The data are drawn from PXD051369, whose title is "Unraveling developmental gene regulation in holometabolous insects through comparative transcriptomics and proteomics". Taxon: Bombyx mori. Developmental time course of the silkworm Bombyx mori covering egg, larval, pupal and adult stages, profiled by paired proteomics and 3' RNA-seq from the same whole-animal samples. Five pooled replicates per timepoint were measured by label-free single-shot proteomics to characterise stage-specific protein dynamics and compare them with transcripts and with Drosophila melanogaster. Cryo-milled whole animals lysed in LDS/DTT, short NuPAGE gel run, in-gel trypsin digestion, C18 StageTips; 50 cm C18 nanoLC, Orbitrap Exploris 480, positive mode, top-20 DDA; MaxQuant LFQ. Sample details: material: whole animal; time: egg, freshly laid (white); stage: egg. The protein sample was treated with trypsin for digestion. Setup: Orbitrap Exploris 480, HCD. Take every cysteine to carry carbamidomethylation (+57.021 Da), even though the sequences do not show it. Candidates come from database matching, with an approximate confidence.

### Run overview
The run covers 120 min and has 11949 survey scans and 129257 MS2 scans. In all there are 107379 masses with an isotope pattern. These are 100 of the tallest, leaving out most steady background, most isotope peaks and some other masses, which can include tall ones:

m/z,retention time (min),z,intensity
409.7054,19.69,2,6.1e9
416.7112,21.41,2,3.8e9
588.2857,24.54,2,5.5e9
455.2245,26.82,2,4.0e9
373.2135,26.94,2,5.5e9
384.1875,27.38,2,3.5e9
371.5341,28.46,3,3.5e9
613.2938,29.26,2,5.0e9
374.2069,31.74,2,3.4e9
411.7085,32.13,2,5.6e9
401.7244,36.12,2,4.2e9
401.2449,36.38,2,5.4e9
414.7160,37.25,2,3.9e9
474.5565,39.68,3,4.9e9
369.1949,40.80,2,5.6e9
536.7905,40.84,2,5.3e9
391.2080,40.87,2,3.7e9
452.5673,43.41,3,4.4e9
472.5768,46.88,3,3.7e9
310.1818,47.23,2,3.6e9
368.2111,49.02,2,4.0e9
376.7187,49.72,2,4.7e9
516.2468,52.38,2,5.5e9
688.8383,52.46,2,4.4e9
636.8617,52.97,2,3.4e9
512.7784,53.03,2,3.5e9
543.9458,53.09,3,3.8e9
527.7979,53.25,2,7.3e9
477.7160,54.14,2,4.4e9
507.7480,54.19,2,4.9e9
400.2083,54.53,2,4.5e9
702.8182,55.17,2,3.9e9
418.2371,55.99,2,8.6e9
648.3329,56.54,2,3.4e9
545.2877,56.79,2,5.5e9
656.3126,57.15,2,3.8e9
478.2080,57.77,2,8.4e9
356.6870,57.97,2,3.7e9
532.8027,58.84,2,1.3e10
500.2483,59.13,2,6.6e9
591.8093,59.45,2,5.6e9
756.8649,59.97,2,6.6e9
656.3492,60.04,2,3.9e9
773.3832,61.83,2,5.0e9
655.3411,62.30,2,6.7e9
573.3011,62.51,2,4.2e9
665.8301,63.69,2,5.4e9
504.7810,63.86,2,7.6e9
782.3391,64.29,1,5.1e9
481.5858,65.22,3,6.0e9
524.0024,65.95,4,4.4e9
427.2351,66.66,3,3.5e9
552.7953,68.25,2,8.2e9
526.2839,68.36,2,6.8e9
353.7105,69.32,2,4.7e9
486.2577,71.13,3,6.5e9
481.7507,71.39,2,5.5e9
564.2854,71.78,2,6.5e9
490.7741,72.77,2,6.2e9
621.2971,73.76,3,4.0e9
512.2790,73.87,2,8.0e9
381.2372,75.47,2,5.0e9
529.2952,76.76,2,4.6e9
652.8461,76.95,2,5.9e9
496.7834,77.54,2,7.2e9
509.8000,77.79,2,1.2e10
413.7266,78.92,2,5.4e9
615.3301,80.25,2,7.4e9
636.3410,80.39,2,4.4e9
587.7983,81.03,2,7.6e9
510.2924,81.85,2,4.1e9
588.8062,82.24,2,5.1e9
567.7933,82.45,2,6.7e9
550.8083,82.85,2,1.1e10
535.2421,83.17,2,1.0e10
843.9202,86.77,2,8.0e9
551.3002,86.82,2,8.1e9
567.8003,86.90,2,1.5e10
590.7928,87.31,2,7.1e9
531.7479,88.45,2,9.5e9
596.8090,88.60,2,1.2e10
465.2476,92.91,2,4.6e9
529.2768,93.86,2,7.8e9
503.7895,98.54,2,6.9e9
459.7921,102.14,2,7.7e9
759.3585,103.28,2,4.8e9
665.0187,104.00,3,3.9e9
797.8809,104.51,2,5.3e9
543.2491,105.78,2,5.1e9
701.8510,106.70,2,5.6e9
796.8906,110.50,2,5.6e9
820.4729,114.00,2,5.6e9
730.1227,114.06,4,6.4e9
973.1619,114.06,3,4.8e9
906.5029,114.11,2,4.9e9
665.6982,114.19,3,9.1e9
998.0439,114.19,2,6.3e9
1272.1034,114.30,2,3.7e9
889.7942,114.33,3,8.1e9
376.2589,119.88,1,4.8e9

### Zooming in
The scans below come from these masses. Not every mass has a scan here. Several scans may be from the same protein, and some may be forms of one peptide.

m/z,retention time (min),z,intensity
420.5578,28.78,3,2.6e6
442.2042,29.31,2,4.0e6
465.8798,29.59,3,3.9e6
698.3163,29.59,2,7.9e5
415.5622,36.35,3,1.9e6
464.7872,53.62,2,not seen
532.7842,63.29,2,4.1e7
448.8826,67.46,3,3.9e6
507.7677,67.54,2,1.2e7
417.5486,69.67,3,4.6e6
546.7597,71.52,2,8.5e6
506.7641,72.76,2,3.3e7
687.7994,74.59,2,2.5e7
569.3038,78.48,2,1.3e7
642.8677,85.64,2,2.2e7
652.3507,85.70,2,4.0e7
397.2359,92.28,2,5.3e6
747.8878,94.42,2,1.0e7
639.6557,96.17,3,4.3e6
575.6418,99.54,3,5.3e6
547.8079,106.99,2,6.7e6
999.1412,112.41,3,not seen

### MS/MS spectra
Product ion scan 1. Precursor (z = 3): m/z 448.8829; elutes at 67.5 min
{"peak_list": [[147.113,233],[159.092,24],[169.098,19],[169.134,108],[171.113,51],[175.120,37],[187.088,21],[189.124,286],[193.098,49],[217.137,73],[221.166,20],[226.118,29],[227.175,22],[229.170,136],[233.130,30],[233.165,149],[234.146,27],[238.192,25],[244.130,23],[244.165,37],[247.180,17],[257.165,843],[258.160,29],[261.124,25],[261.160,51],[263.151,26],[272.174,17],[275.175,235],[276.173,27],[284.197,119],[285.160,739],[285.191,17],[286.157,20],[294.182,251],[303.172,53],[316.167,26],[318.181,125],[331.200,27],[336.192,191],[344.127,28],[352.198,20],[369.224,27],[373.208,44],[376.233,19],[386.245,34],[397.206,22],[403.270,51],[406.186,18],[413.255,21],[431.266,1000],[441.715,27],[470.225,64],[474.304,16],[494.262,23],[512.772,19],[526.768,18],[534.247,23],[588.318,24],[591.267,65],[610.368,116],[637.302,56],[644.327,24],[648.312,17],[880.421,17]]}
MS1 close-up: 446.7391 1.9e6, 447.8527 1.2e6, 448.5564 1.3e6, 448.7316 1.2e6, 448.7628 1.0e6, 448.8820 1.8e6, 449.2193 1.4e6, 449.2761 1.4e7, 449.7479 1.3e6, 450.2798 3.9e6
First choice: IMGYDKPMDFK
Probability correct: 55%
Close rivals: something else (confidence 45%)
Source protein: Transmembrane protein 70 homolog, mitochondrial (A0A8R2M229), if the peptide is right
What each peak is:
  147.113 y1 +K
  294.182 y2 +F
  637.302 y5 +PMD
  880.421 y7 +DK
  276.173 y2-H2O
  217.137 a2

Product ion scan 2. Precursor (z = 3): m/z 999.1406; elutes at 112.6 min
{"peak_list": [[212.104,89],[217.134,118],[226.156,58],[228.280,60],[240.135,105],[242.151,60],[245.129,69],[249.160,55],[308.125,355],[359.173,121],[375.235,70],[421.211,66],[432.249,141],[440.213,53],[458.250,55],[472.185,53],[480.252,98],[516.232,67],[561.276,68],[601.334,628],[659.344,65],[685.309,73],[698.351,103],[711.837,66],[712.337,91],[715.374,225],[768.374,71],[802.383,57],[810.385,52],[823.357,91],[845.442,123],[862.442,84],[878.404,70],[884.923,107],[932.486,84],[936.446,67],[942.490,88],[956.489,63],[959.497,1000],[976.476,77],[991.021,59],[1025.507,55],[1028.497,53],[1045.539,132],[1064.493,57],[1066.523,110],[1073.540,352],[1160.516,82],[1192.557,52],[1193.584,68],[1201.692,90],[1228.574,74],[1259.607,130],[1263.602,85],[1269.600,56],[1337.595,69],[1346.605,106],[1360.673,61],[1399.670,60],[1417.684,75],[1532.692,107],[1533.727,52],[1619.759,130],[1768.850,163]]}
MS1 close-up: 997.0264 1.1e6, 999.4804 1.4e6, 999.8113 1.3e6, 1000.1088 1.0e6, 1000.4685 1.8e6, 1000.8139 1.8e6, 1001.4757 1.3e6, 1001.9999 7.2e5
First choice: SGYISADELQQALSN[Deamidated]GTWNPFNPETVR
Probability correct: 90%
Close rivals: none
Source protein: Apoptosis-linked protein 2 (ALG-2, A2TK62)
What each peak is:
  375.235 y3 +TVR
  601.334 y5 +PE
  715.374 y6 +N
  862.442 y7 +F
  959.497 y8 +P
  480.252 y8^2
  1073.540 y9 +N
  1259.607 y10 +W
  1360.673 y11 +T
  1417.684 y12 +G
  1532.692 y13 +N[Deamidated]
  1619.759 y14 +S
  810.385 y14^2
  308.125 b3 +SGY
  421.211 b4 +I
  823.357 b8
  936.446 b9 +L
  1064.493 b10 +Q
  1192.557 b11 +Q
  1263.602 b12 +A
  698.351 y6-NH3
  1399.670 y12-H2O
  561.276 b6-H2O
  212.104 int. NP
  217.134 int. PF-CO
  242.151 int. LQ
  245.129 int. PF
  359.173 int. NPF

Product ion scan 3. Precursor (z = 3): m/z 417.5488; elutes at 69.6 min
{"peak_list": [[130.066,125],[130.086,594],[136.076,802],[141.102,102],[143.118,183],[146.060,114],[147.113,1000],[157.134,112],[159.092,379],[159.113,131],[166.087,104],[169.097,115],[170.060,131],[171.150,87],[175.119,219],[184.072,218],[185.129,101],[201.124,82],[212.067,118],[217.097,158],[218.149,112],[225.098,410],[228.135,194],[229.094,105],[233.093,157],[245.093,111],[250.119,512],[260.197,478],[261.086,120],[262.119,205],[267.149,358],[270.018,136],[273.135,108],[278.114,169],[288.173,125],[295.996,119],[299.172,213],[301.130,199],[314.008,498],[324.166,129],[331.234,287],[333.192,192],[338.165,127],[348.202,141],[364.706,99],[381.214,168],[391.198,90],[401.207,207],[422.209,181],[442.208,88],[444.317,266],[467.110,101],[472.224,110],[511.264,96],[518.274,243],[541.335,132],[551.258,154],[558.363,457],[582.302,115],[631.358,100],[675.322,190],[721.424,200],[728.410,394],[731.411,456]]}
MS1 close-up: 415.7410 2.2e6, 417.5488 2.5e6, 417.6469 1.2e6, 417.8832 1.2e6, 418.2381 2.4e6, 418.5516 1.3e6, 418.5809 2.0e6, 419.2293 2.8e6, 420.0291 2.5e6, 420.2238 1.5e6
First choice: FFNNPLHYAK
Probability correct: 98%
Close rivals: none
Source protein: Transmembrane protein 70 homolog, mitochondrial (A0A8R2M229)
What each peak is:
  147.113 y1 +K
  218.149 y2 +A
  381.214 y3 +Y
  518.274 y4 +H
  631.358 y5 +L
  728.410 y6 +P
  364.706 y6^2
  130.086 y1-NH3
  201.124 y2-NH3
  267.149 a2
  348.202 int. PLH
  511.264 int. PLHY
  582.302 int. PLHYA
  136.076 immonium Y
Likely interfering peptide: NYNLALK, charge 2, m/z 418.24; its peaks: y2 260.197, b2 278.114, y3 331.234, y4 444.317, y5 558.363, y6 721.424

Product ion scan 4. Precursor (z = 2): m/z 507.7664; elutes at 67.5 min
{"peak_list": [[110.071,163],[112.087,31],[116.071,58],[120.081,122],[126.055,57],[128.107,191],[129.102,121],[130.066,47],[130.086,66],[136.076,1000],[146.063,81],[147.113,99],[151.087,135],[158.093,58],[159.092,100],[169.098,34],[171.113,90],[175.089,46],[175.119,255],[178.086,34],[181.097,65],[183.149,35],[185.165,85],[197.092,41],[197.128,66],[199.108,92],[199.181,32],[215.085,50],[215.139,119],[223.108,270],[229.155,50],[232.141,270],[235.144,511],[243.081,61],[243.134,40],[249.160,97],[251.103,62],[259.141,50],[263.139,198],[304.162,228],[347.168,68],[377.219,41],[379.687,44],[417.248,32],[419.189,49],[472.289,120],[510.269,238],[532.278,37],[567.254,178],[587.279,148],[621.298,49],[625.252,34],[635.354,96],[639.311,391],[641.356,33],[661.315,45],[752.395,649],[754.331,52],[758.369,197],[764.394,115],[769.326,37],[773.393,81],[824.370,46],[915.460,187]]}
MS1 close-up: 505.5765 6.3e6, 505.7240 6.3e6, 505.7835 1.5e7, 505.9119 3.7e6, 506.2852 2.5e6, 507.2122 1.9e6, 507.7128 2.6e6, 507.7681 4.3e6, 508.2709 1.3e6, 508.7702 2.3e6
First choice: VYIESFTR
Probability correct: 99%
Close rivals: none
Source protein: Acyl-coenzyme A oxidase (A0A8R2R0K6)
What each peak is:
  175.119 y1 +R
  510.269 y4 +SFT
  639.311 y5 +E
  752.395 y6 +I
  915.460 y7 +Y
  263.139 b2 +VY
  158.093 y1-NH3
  259.141 y2-NH3
  621.298 y5-H2O
  235.144 a2
  215.139 int. IE-CO
  243.134 int. IE
  112.087 immonium R-NH3
  120.081 immonium F
  136.076 immonium Y

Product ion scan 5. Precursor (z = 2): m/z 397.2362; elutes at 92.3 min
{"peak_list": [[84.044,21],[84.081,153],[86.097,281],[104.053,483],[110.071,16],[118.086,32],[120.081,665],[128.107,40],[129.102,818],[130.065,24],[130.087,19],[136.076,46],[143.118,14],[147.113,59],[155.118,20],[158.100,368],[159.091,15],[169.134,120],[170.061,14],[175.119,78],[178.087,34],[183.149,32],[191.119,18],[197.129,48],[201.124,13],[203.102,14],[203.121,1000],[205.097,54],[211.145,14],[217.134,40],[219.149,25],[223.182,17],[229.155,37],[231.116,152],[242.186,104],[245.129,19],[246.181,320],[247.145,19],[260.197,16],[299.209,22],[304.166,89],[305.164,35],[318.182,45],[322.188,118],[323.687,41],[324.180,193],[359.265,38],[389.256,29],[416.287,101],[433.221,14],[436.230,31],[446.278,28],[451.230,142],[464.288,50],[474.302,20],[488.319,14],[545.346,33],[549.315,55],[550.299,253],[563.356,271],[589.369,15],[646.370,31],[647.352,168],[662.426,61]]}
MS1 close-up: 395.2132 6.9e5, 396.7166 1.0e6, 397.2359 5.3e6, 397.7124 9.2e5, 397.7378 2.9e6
First choice: MVFGLKV
Probability correct: 99%
Close rivals: none
Source protein: Apoptosis-linked protein 2 (ALG-2, A2TK62)
What each peak is:
  118.086 y1 +V
  246.181 y2 +K
  359.265 y3 +L
  416.287 y4 +G
  563.356 y5 +F
  662.426 y6 +V
  231.116 b2 +MV
  229.155 y2-NH3
  203.121 a2
  205.097 int. FG
  219.149 int. VF-CO
  242.186 int. LK
  247.145 int. VF
  299.209 int. GLK
  304.166 int. VFG
  318.182 int. FGL
  446.278 int. FGLK
  84.081 immonium K-NH3
  86.097 immonium L/I
  104.053 immonium M
  120.081 immonium F

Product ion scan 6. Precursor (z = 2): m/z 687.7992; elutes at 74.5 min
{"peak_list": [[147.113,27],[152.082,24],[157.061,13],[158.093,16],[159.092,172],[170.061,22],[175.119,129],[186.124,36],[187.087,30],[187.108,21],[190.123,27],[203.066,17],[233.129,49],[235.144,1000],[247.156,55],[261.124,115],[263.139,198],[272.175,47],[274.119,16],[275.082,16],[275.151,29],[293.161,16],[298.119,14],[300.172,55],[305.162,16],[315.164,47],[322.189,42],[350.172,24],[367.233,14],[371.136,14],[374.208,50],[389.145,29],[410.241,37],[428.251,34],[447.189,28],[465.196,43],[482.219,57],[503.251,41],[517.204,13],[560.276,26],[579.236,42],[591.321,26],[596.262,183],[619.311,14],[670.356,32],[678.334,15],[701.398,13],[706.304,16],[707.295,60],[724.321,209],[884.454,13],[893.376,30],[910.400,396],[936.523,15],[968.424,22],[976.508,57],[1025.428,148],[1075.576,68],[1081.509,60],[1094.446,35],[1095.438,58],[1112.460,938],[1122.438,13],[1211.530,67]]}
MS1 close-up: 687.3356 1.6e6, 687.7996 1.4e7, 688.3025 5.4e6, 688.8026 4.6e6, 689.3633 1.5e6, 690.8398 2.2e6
First choice: YVSDWQNCFR
Probability correct: 99%
Close rivals: none
Source protein: Apoptosis-linked protein 2 (ALG-2, A2TK62)
What each peak is:
  175.119 y1 +R
  322.189 y2 +F
  482.219 y3 +C
  596.262 y4 +N
  724.321 y5 +Q
  910.400 y6 +W
  1025.428 y7 +D
  1112.460 y8 +S
  1211.530 y9 +V
  263.139 b2 +YV
  350.172 b3 +S
  465.196 b4 +D
  893.376 b7 +WQN
  158.093 y1-NH3
  305.162 y2-NH3
  579.236 y4-NH3
  707.295 y5-NH3
  1094.446 y8-H2O
  1095.438 y8-NH3
  447.189 b4-H2O
  235.144 a2
  187.108 int. VS
  203.066 int. SD
  275.082 int. NC
  371.136 int. SDW-H2O
  389.145 int. SDW
  517.204 int. SDWQ
  159.092 immonium W

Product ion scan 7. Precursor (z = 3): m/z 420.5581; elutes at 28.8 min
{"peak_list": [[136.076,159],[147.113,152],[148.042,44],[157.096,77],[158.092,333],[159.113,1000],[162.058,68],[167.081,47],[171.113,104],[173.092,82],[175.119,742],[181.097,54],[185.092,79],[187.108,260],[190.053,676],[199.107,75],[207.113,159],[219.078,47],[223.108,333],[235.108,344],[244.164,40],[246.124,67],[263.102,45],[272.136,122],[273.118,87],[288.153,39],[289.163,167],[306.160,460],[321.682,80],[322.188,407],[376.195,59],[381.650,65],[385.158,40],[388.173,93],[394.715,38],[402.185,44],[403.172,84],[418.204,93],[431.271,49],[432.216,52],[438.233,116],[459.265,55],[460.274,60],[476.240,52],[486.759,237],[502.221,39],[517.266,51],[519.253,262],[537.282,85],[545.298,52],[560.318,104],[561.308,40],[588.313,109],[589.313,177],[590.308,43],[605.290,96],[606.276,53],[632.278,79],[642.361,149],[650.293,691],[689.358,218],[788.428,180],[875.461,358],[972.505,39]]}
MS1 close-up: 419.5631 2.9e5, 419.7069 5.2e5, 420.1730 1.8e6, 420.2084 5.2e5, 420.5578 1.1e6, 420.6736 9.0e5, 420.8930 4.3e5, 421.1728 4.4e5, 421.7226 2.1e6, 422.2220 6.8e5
First choice: SVTPSVEEQKR
Probability correct: 99%
Close rivals: none
Source protein: Acyl-coenzyme A oxidase (A0A8R2R0K6)
What each peak is:
  175.119 y1 +R
  431.271 y3 +QK
  560.318 y4 +E
  689.358 y5 +E
  788.428 y6 +V
  394.715 y6^2
  875.461 y7 +S
  438.233 y7^2
  972.505 y8 +P
  486.759 y8^2
  537.282 y9^2 +T
  187.108 b2 +SV
  288.153 b3 +T
  158.092 y1-NH3
  159.113 a2

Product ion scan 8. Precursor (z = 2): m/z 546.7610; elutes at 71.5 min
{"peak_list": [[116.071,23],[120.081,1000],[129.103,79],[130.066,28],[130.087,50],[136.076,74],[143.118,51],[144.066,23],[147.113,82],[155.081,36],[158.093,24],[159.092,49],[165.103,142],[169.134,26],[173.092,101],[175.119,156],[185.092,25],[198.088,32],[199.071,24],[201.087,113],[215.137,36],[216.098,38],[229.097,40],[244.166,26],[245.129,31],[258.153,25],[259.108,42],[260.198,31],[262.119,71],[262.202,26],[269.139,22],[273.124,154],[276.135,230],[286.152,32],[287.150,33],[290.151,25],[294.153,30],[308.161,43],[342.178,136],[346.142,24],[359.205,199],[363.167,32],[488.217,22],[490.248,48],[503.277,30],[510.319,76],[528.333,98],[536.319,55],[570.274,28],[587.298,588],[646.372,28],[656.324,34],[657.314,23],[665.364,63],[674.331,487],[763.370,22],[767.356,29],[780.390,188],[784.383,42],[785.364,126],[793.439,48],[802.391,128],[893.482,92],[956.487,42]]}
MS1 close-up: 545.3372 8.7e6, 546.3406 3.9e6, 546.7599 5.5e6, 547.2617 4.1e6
First choice: [Acetyl]-TFQSPMPSR
Probability correct: 99%
Close rivals: none
Source protein: Apoptosis-linked protein 2 (ALG-2, A2TK62)
What each peak is:
  175.119 y1 +R
  359.205 y3 +PS
  490.248 y4 +M
  587.298 y5 +P
  294.153 y5^2
  674.331 y6 +S
  802.391 y7 +Q
  144.066 b1 +[Acetyl]-T
  158.093 y1-NH3
  342.178 y3-NH3
  570.274 y5-NH3
  656.324 y6-H2O
  784.383 y7-H2O
  785.364 y7-NH3
  273.124 b2-H2O
  488.217 b4-H2O
  116.071 a1
  185.092 int. SP
  198.088 int. QS-H2O
  216.098 int. QS
  276.135 int. FQ
  363.167 int. FQS
  120.081 immonium F

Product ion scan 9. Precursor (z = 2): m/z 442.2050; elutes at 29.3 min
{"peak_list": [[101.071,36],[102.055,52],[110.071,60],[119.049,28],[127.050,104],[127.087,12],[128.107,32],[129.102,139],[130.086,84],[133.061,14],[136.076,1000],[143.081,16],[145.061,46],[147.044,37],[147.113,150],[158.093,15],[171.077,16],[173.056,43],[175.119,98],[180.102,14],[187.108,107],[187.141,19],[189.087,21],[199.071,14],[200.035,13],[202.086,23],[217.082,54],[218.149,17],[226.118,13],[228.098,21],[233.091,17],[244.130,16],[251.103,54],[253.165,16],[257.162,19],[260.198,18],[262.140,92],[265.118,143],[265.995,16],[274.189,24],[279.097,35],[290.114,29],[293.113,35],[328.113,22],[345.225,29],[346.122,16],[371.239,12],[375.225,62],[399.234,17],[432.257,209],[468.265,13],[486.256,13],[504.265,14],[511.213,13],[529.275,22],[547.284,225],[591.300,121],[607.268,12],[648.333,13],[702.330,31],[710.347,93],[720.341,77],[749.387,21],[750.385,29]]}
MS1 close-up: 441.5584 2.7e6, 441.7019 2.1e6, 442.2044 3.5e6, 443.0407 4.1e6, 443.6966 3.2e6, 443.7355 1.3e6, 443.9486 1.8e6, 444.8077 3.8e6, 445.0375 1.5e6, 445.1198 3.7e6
First choice: YESELDK
Probability correct: 99%
Close rivals: none
Source protein: Acyl-coenzyme A oxidase (A0A8R2R0K6)
What each peak is:
  147.113 y1 +K
  262.140 y2 +D
  375.225 y3 +L
  504.265 y4 +E
  591.300 y5 +S
  720.341 y6 +E
  293.113 b2 +YE
  129.102 y1-H2O
  130.086 y1-NH3
  244.130 y2-H2O
  486.256 y4-H2O
  702.330 y6-H2O
  265.118 a2
  189.087 int. ES-CO
  199.071 int. ES-H2O
  217.082 int. ES
  102.055 immonium E
  136.076 immonium Y

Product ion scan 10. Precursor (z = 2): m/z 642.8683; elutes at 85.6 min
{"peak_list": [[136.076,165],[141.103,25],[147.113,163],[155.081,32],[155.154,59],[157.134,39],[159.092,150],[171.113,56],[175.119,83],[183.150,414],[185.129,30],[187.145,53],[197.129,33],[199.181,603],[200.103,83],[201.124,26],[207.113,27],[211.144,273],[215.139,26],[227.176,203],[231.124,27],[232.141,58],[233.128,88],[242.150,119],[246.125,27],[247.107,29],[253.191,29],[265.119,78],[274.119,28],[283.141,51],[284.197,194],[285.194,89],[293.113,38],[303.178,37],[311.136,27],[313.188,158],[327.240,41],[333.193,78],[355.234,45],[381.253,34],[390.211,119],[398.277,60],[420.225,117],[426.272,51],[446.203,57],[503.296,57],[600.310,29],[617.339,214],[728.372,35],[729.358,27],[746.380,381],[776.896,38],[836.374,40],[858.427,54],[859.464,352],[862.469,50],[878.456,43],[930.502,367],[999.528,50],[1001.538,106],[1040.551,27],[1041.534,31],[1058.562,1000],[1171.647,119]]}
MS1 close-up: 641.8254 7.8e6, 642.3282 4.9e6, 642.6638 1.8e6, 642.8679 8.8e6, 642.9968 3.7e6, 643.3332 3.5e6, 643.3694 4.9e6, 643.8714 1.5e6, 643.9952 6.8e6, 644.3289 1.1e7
First choice: ILGAALENLSAGR
Probability correct: 99%
Close rivals: none
Source protein: Acyl-coenzyme A oxidase (A0A8R2R0K6)
What each peak is:
  175.119 y1 +R
  232.141 y2 +G
  303.178 y3 +A
  390.211 y4 +S
  503.296 y5 +L
  617.339 y6 +N
  746.380 y7 +E
  859.464 y8 +L
  930.502 y9 +A
  1001.538 y10 +A
  1058.562 y11 +G
  1171.647 y12 +L
  227.176 b2 +IL
  284.197 b3 +G
  355.234 b4 +A
  426.272 b5 +A
  600.310 y6-NH3
  728.372 y7-H2O
  729.358 y7-NH3
  1040.551 y11-H2O
  1041.534 y11-NH3
  199.181 a2
  327.240 a4
  398.277 a5
  157.134 int. AL-CO
  171.113 int. LG
  185.129 int. AL
  200.103 int. GAA
  201.124 int. LS
  242.150 int. LGA
  313.188 int. LGAA

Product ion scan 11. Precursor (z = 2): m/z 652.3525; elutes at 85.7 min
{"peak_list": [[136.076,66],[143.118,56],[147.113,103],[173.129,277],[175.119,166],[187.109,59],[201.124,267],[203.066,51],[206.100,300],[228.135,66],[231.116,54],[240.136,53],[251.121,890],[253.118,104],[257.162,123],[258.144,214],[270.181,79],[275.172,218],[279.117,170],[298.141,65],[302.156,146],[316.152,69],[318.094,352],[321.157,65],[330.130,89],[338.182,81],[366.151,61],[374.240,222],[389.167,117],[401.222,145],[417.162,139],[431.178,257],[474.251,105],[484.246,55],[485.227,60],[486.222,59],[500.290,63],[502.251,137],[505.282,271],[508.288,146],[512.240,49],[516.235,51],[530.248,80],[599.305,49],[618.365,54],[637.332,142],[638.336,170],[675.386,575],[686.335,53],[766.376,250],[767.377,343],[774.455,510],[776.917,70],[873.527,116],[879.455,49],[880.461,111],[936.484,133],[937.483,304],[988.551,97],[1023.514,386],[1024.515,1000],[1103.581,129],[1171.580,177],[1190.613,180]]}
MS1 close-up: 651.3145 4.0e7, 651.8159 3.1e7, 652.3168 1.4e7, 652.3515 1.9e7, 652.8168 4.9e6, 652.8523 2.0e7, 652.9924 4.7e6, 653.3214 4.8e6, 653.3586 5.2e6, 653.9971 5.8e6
First choice: LSDDVVGIMVQK
Probability correct: 99%
Close rivals: none
Source protein: Apoptosis-linked protein 2 (ALG-2, A2TK62)
What each peak is:
  147.113 y1 +K
  275.172 y2 +Q
  374.240 y3 +V
  505.282 y4 +M
  618.365 y5 +I
  675.386 y6 +G
  774.455 y7 +V
  873.527 y8 +V
  988.551 y9 +D
  1103.581 y10 +D
  1190.613 y11 +S
  201.124 b2 +LS
  316.152 b3 +D
  431.178 b4 +D
  530.248 b5 +V
  686.335 b7 +VG
  257.162 y2-H2O
  258.144 y2-NH3
  298.141 b3-H2O
  512.240 b5-H2O
  173.129 a2
  502.251 a5
  270.181 int. VGI
  302.156 int. GIM
  318.094 int. SDD
  330.130 int. DDV
  401.222 int. VGIM
  417.162 int. SDDV

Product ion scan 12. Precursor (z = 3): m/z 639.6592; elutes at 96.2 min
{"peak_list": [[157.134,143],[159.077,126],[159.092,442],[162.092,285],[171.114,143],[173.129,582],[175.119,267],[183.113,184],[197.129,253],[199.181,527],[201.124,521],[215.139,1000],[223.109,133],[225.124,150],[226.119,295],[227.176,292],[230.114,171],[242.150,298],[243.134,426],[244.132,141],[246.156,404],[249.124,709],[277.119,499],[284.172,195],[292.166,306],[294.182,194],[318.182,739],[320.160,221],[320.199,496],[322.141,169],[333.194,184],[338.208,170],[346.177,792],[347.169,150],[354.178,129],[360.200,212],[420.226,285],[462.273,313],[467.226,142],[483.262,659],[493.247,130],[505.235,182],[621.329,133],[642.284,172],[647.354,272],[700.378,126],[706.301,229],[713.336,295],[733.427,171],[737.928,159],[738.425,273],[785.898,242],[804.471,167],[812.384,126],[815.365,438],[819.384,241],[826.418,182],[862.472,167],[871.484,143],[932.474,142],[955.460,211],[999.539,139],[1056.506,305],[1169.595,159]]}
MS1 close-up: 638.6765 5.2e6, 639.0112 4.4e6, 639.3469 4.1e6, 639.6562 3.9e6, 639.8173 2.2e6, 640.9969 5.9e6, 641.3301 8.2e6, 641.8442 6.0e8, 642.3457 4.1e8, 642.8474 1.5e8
First choice: EILASYALTEIAHGSDAR
Probability correct: 90%
Close rivals: none
Source protein: Acyl-coenzyme A oxidase (A0A8R2R0K6)
What each peak is:
  175.119 y1 +R
  246.156 y2 +A
  505.235 y5 +GSD
  713.336 y7 +AH
  826.418 y8 +I
  955.460 y9 +E
  1056.506 y10 +T
  1169.595 y11 +L
  243.134 b2 +EI
  225.124 b2-H2O
  338.208 b3-H2O
  215.139 a2
  322.141 int. ASY

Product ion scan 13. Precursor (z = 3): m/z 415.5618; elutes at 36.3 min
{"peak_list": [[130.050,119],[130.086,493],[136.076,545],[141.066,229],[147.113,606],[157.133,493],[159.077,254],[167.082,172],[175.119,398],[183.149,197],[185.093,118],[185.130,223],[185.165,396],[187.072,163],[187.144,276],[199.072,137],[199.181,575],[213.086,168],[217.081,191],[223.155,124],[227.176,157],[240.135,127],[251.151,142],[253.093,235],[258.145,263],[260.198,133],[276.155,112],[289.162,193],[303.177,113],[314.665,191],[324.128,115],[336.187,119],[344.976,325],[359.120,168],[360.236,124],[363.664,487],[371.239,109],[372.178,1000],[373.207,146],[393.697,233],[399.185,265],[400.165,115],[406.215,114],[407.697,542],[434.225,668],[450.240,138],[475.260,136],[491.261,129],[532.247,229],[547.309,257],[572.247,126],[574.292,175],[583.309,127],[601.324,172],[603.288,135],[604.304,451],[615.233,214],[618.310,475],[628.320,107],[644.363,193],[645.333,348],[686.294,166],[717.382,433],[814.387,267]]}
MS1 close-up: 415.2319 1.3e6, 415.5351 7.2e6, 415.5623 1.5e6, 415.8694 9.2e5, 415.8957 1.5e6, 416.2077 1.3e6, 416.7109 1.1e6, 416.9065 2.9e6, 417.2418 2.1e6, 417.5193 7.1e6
First choice: LKEETPIGTEK
Probability correct: 99%
Close rivals: none
Source protein: Transmembrane protein 70 homolog, mitochondrial (A0A8R2M229)
What each peak is:
  147.113 y1 +K
  276.155 y2 +E
  434.225 y4 +GT
  547.309 y5 +I
  644.363 y6 +P
  373.207 y7^2 +T
  601.324 b5
  130.086 y1-NH3
  258.145 y2-H2O
  583.309 b5-H2O

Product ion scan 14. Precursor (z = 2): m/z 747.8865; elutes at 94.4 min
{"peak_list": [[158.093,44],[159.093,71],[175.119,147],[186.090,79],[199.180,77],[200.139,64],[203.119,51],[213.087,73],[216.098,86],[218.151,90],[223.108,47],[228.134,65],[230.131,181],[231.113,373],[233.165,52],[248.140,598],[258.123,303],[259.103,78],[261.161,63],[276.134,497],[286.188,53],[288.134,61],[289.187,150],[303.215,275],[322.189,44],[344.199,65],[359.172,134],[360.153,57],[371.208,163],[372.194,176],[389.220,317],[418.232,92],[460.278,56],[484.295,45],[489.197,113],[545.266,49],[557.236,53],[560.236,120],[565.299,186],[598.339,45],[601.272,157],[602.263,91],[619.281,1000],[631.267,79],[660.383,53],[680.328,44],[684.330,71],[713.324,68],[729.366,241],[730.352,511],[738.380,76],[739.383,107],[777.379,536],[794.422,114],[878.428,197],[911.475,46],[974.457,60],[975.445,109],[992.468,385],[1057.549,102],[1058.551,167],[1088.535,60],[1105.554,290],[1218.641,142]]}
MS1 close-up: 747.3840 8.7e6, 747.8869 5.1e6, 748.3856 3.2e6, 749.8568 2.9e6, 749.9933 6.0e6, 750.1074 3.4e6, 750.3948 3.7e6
First choice: QFIINTPDFEAAK as its M+1 isotope
Probability correct: 99%
Close rivals: none
Source protein: Acyl-coenzyme A oxidase (A0A8R2R0K6)
What each peak is:
  218.151 y2 +AK
  289.187 y3 +A
  418.232 y4 +E
  565.299 y5 +F
  680.328 y6 +D
  777.379 y7 +P
  878.428 y8 +T
  992.468 y9 +N
  1105.554 y10 +I
  1218.641 y11 +I
  276.134 b2 +QF
  389.220 b3 +I
  200.139 y2-H2O
  974.457 y9-H2O
  975.445 y9-NH3
  1088.535 y10-NH3
  258.123 b2-H2O
  371.208 b3-H2O
  372.194 b3-NH3
  484.295 b4-H2O
  598.339 b5-H2O
  248.140 a2
  738.380 parent-H2O^2
  213.087 int. PD
  216.098 int. NT
  228.134 int. IN
  233.165 int. FI-CO
  261.161 int. FI
  360.153 int. PDF
  489.197 int. PDFE
  560.236 int. PDFEA

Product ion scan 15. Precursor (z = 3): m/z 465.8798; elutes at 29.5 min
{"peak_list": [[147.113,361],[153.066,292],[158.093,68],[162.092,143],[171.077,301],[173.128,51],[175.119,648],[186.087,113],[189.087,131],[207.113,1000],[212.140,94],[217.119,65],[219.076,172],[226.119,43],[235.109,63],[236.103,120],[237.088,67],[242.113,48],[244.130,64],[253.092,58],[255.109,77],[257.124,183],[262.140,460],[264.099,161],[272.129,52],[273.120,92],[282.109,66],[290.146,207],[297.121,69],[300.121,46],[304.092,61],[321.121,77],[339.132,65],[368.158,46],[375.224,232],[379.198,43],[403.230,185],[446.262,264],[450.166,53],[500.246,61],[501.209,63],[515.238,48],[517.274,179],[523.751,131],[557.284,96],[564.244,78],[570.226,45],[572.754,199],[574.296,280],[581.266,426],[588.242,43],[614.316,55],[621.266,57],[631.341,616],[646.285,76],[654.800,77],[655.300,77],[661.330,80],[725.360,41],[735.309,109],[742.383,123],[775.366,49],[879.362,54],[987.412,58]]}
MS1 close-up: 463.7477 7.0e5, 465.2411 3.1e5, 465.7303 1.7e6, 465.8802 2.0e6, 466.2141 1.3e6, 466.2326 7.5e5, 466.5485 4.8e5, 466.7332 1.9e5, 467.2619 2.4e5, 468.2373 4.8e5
First choice: SFDRDNSGNIDR
Probability correct: 99%
Close rivals: none
Source protein: Apoptosis-linked protein 2 (ALG-2, A2TK62)
What each peak is:
  175.119 y1 +R
  290.146 y2 +D
  403.230 y3 +I
  517.274 y4 +N
  574.296 y5 +G
  661.330 y6 +S
  775.366 y7 +N
  523.751 y9^2 +RD
  581.266 y10^2 +D
  654.800 y11^2 +F
  235.109 b2 +SF
  621.266 b5 +DRD
  735.309 b6 +N
  368.158 b6^2
  879.362 b8 +SG
  158.093 y1-NH3
  273.120 y2-NH3
  500.246 y4-NH3
  515.238 y9-NH3^2
  572.754 y10-NH3^2
  646.285 y11-NH3^2
  207.113 a2
  501.209 int. DRDN
  655.300 y11^2 iso1

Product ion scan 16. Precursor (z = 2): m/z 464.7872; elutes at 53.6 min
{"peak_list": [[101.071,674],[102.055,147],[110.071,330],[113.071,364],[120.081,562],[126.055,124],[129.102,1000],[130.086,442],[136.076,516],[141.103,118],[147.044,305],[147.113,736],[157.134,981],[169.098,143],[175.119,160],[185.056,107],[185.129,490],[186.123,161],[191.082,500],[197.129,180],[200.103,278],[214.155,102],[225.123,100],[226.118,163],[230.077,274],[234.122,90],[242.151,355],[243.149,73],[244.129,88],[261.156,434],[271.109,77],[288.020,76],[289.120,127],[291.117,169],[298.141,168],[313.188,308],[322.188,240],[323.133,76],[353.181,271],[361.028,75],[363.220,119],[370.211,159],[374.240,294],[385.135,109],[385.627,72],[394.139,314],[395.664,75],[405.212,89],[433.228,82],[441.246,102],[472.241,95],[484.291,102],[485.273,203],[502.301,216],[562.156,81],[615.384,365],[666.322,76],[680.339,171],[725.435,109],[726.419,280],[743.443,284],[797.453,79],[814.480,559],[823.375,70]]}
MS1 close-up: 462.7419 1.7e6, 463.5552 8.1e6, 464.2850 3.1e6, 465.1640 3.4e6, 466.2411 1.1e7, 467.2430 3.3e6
First choice: IAQLQLNK as its M+1 isotope
Probability correct: 99%
Close rivals: none
Source protein: Acyl-coenzyme A oxidase (A0A8R2R0K6)
What each peak is:
  147.113 y1 +K
  261.156 y2 +N
  374.240 y3 +L
  502.301 y4 +Q
  615.384 y5 +L
  743.443 y6 +Q
  814.480 y7 +A
  185.129 b2 +IA
  313.188 b3 +Q
  129.102 y1-H2O
  130.086 y1-NH3
  244.129 y2-NH3
  484.291 y4-H2O
  485.273 y4-NH3
  726.419 y6-NH3
  797.453 y7-NH3
  157.134 a2
  370.211 int. QLQ
  441.246 int. AQLQ
  101.071 immonium Q

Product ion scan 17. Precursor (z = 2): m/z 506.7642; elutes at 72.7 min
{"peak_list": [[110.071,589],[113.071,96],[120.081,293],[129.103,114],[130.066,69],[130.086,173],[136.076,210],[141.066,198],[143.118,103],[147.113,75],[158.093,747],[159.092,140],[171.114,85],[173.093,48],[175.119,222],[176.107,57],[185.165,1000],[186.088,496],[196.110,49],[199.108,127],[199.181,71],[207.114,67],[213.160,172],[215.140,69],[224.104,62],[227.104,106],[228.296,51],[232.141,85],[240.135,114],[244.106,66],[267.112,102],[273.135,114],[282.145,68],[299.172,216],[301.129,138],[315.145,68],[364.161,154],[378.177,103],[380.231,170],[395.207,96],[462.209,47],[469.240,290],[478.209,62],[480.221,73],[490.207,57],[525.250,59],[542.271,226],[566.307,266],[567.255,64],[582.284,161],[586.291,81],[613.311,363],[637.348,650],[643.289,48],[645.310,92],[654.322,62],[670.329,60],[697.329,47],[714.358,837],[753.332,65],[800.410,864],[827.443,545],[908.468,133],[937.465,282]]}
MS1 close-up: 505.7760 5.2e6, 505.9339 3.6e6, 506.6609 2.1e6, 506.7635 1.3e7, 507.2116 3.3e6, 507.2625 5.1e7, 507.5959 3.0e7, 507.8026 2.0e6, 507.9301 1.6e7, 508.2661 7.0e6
First choice: NALTAFGYR
Probability correct: 99%
Close rivals: none
Source protein: Apoptosis-linked protein 2 (ALG-2, A2TK62)
What each peak is:
  175.119 y1 +R
  395.207 y3 +GY
  542.271 y4 +F
  613.311 y5 +A
  714.358 y6 +T
  827.443 y7 +L
  186.088 b2 +NA
  299.172 b3 +L
  378.177 y3-NH3
  525.250 y4-NH3
  697.329 y6-NH3
  282.145 b3-NH3
  158.093 a2
  120.081 immonium F
  136.076 immonium Y

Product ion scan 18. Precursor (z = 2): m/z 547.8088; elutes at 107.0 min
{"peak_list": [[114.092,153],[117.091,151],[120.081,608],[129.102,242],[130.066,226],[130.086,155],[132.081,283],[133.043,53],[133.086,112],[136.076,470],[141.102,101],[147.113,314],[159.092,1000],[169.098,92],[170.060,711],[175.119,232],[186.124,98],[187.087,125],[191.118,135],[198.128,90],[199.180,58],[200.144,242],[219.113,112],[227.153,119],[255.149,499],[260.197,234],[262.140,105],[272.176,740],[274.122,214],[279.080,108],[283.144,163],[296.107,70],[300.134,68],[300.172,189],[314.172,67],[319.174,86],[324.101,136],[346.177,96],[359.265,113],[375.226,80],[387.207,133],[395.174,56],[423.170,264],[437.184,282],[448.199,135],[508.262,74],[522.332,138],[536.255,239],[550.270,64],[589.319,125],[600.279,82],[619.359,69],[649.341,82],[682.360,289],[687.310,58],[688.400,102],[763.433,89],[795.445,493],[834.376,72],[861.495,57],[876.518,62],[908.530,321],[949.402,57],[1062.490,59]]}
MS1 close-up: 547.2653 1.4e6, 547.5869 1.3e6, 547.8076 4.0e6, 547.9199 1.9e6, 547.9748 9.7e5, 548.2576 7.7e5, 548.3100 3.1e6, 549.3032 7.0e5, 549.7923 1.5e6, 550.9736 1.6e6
First choice: WLICYVLK
Probability correct: 99%
Close rivals: none
Source protein: Acyl-coenzyme A oxidase (A0A8R2R0K6)
What each peak is:
  147.113 y1 +K
  260.197 y2 +L
  359.265 y3 +V
  522.332 y4 +Y
  682.360 y5 +C
  795.445 y6 +I
  908.530 y7 +L
  300.172 b2 +WL
  129.102 y1-H2O
  130.086 y1-NH3
  272.176 a2
  387.207 int. LIC
  423.170 int. CYV
  437.184 int. ICY
  536.255 int. ICYV
  550.270 int. LICY
  133.043 immonium C(cam)
  136.076 immonium Y
  159.092 immonium W

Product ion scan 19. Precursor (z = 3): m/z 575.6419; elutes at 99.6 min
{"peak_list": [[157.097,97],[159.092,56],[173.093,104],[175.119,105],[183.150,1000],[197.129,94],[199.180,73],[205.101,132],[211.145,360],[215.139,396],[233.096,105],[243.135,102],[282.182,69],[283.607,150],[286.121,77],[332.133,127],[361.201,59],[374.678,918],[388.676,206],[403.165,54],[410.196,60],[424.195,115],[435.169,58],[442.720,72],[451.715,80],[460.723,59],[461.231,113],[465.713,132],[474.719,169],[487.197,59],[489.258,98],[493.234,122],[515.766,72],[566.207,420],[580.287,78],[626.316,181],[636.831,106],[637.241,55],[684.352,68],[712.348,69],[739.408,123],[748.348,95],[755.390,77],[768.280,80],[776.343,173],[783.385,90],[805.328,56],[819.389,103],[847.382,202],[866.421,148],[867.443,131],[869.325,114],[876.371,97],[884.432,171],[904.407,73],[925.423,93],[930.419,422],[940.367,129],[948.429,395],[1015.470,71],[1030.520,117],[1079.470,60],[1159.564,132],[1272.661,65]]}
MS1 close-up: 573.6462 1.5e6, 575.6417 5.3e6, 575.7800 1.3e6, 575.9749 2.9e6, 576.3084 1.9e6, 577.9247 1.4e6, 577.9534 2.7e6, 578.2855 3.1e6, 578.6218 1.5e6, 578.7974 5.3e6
First choice: EIPLIEYQLHQWR
Probability correct: 99%
Close rivals: none
Source protein: Acyl-coenzyme A oxidase (A0A8R2R0K6)
What each peak is:
  175.119 y1 +R
  361.201 y2 +W
  489.258 y3 +Q
  626.316 y4 +H
  739.408 y5 +L
  1030.520 y7 +YQ
  515.766 y7^2
  1159.564 y8 +E
  580.287 y8^2
  1272.661 y9 +I
  636.831 y9^2
  243.135 b2 +EI
  215.139 a2
  159.092 immonium W

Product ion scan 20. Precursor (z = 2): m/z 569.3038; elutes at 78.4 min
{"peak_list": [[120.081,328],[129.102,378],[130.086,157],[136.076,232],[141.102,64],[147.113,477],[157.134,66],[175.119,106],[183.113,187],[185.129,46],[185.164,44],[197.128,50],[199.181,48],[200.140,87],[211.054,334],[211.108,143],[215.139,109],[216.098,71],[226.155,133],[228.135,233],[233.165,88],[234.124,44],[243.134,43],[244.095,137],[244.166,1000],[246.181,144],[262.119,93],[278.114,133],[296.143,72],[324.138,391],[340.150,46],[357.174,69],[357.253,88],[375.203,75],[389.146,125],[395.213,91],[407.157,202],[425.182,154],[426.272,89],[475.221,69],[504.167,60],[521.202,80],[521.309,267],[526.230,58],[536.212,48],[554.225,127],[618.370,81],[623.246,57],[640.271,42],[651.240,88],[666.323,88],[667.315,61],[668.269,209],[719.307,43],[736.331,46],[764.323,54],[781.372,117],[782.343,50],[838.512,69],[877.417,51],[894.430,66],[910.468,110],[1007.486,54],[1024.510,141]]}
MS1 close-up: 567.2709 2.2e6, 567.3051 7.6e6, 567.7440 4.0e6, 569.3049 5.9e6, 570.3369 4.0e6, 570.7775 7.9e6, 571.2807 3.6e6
First choice: INEYNFIPK
Probability correct: 99%
Close rivals: none
Source protein: Acyl-coenzyme A oxidase (A0A8R2R0K6)
What each peak is:
  147.113 y1 +K
  244.166 y2 +P
  357.253 y3 +I
  910.468 y7
  1024.510 y8 +N
  228.135 b2 +IN
  357.174 b3 +E
  894.430 b7
  129.102 y1-H2O
  130.086 y1-NH3
  226.155 y2-H2O
  1007.486 y8-NH3
  211.108 b2-NH3
  340.150 b3-NH3
  764.323 b6-NH3
  877.417 b7-NH3
  200.140 a2
  216.098 int. NE-CO
  234.124 int. NF-CO
  244.095 int. NE
  262.119 int. NF
  278.114 int. YN
  375.203 int. NFI
  389.146 int. NEY-H2O
  407.157 int. NEY
  425.182 int. YNF
  521.202 int. NEYN
  554.225 int. EYNF
  120.081 immonium F
  136.076 immonium Y

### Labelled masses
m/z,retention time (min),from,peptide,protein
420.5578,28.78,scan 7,SVTPSVEEQKR,Acyl-coenzyme A oxidase (A0A8R2R0K6)
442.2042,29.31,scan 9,YESELDK,Acyl-coenzyme A oxidase (A0A8R2R0K6)
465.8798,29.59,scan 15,SFDRDNSGNIDR,ALG-2
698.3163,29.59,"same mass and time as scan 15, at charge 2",SFDRDNSGNIDR,ALG-2
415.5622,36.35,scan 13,LKEETPIGTEK,"Transmembrane protein 70 homolog, mitochondrial (A0A8R2M229)"
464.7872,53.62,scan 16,IAQLQLNK as its M+1 isotope,Acyl-coenzyme A oxidase (A0A8R2R0K6)
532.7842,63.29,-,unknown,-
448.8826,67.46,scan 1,IMGYDKPMDFK (uncertain),"Transmembrane protein 70 homolog, mitochondrial (A0A8R2M229), if the peptide is right"
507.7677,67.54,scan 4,VYIESFTR,Acyl-coenzyme A oxidase (A0A8R2R0K6)
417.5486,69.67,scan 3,FFNNPLHYAK,"Transmembrane protein 70 homolog, mitochondrial (A0A8R2M229)"
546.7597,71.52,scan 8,[Acetyl]-TFQSPMPSR,ALG-2
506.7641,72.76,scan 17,NALTAFGYR,ALG-2
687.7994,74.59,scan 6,YVSDWQNCFR,ALG-2
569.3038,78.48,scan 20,INEYNFIPK,Acyl-coenzyme A oxidase (A0A8R2R0K6)
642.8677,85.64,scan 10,ILGAALENLSAGR,Acyl-coenzyme A oxidase (A0A8R2R0K6)
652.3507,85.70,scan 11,LSDDVVGIMVQK,ALG-2
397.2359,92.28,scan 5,MVFGLKV,ALG-2
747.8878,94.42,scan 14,QFIINTPDFEAAK as its M+1 isotope,Acyl-coenzyme A oxidase (A0A8R2R0K6)
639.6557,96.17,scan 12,EILASYALTEIAHGSDAR,Acyl-coenzyme A oxidase (A0A8R2R0K6)
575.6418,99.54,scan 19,EIPLIEYQLHQWR,Acyl-coenzyme A oxidase (A0A8R2R0K6)
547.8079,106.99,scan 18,WLICYVLK,Acyl-coenzyme A oxidase (A0A8R2R0K6)
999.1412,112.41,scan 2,SGYISADELQQALSN[Deamidated]GTWNPFNPETVR,ALG-2

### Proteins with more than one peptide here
- Scans 2, 5, 6, 8, 11, 15 and 17: 7 peptides of Apoptosis-linked protein 2 (ALG-2, A2TK62). These scans cover residues 2-10, 25-51, 76-97, 102-122 and 171-177 of its 177 residues.
- Scans 3 and 13: 2 peptides of Transmembrane protein 70 homolog, mitochondrial (A0A8R2M229). These scans cover residues 44-54 and 182-191 of its 213 residues. Scan 1 may belong here too.
- Scans 4, 7, 9, 10, 12, 14, 16, 18, 19 and 20: 10 peptides of Acyl-coenzyme A oxidase (A0A8R2R0K6). These scans cover residues 60-87, 150-167, 181-193, 295-307, 341-353, 366-373, 515-522 and 528-534 of its 687 residues.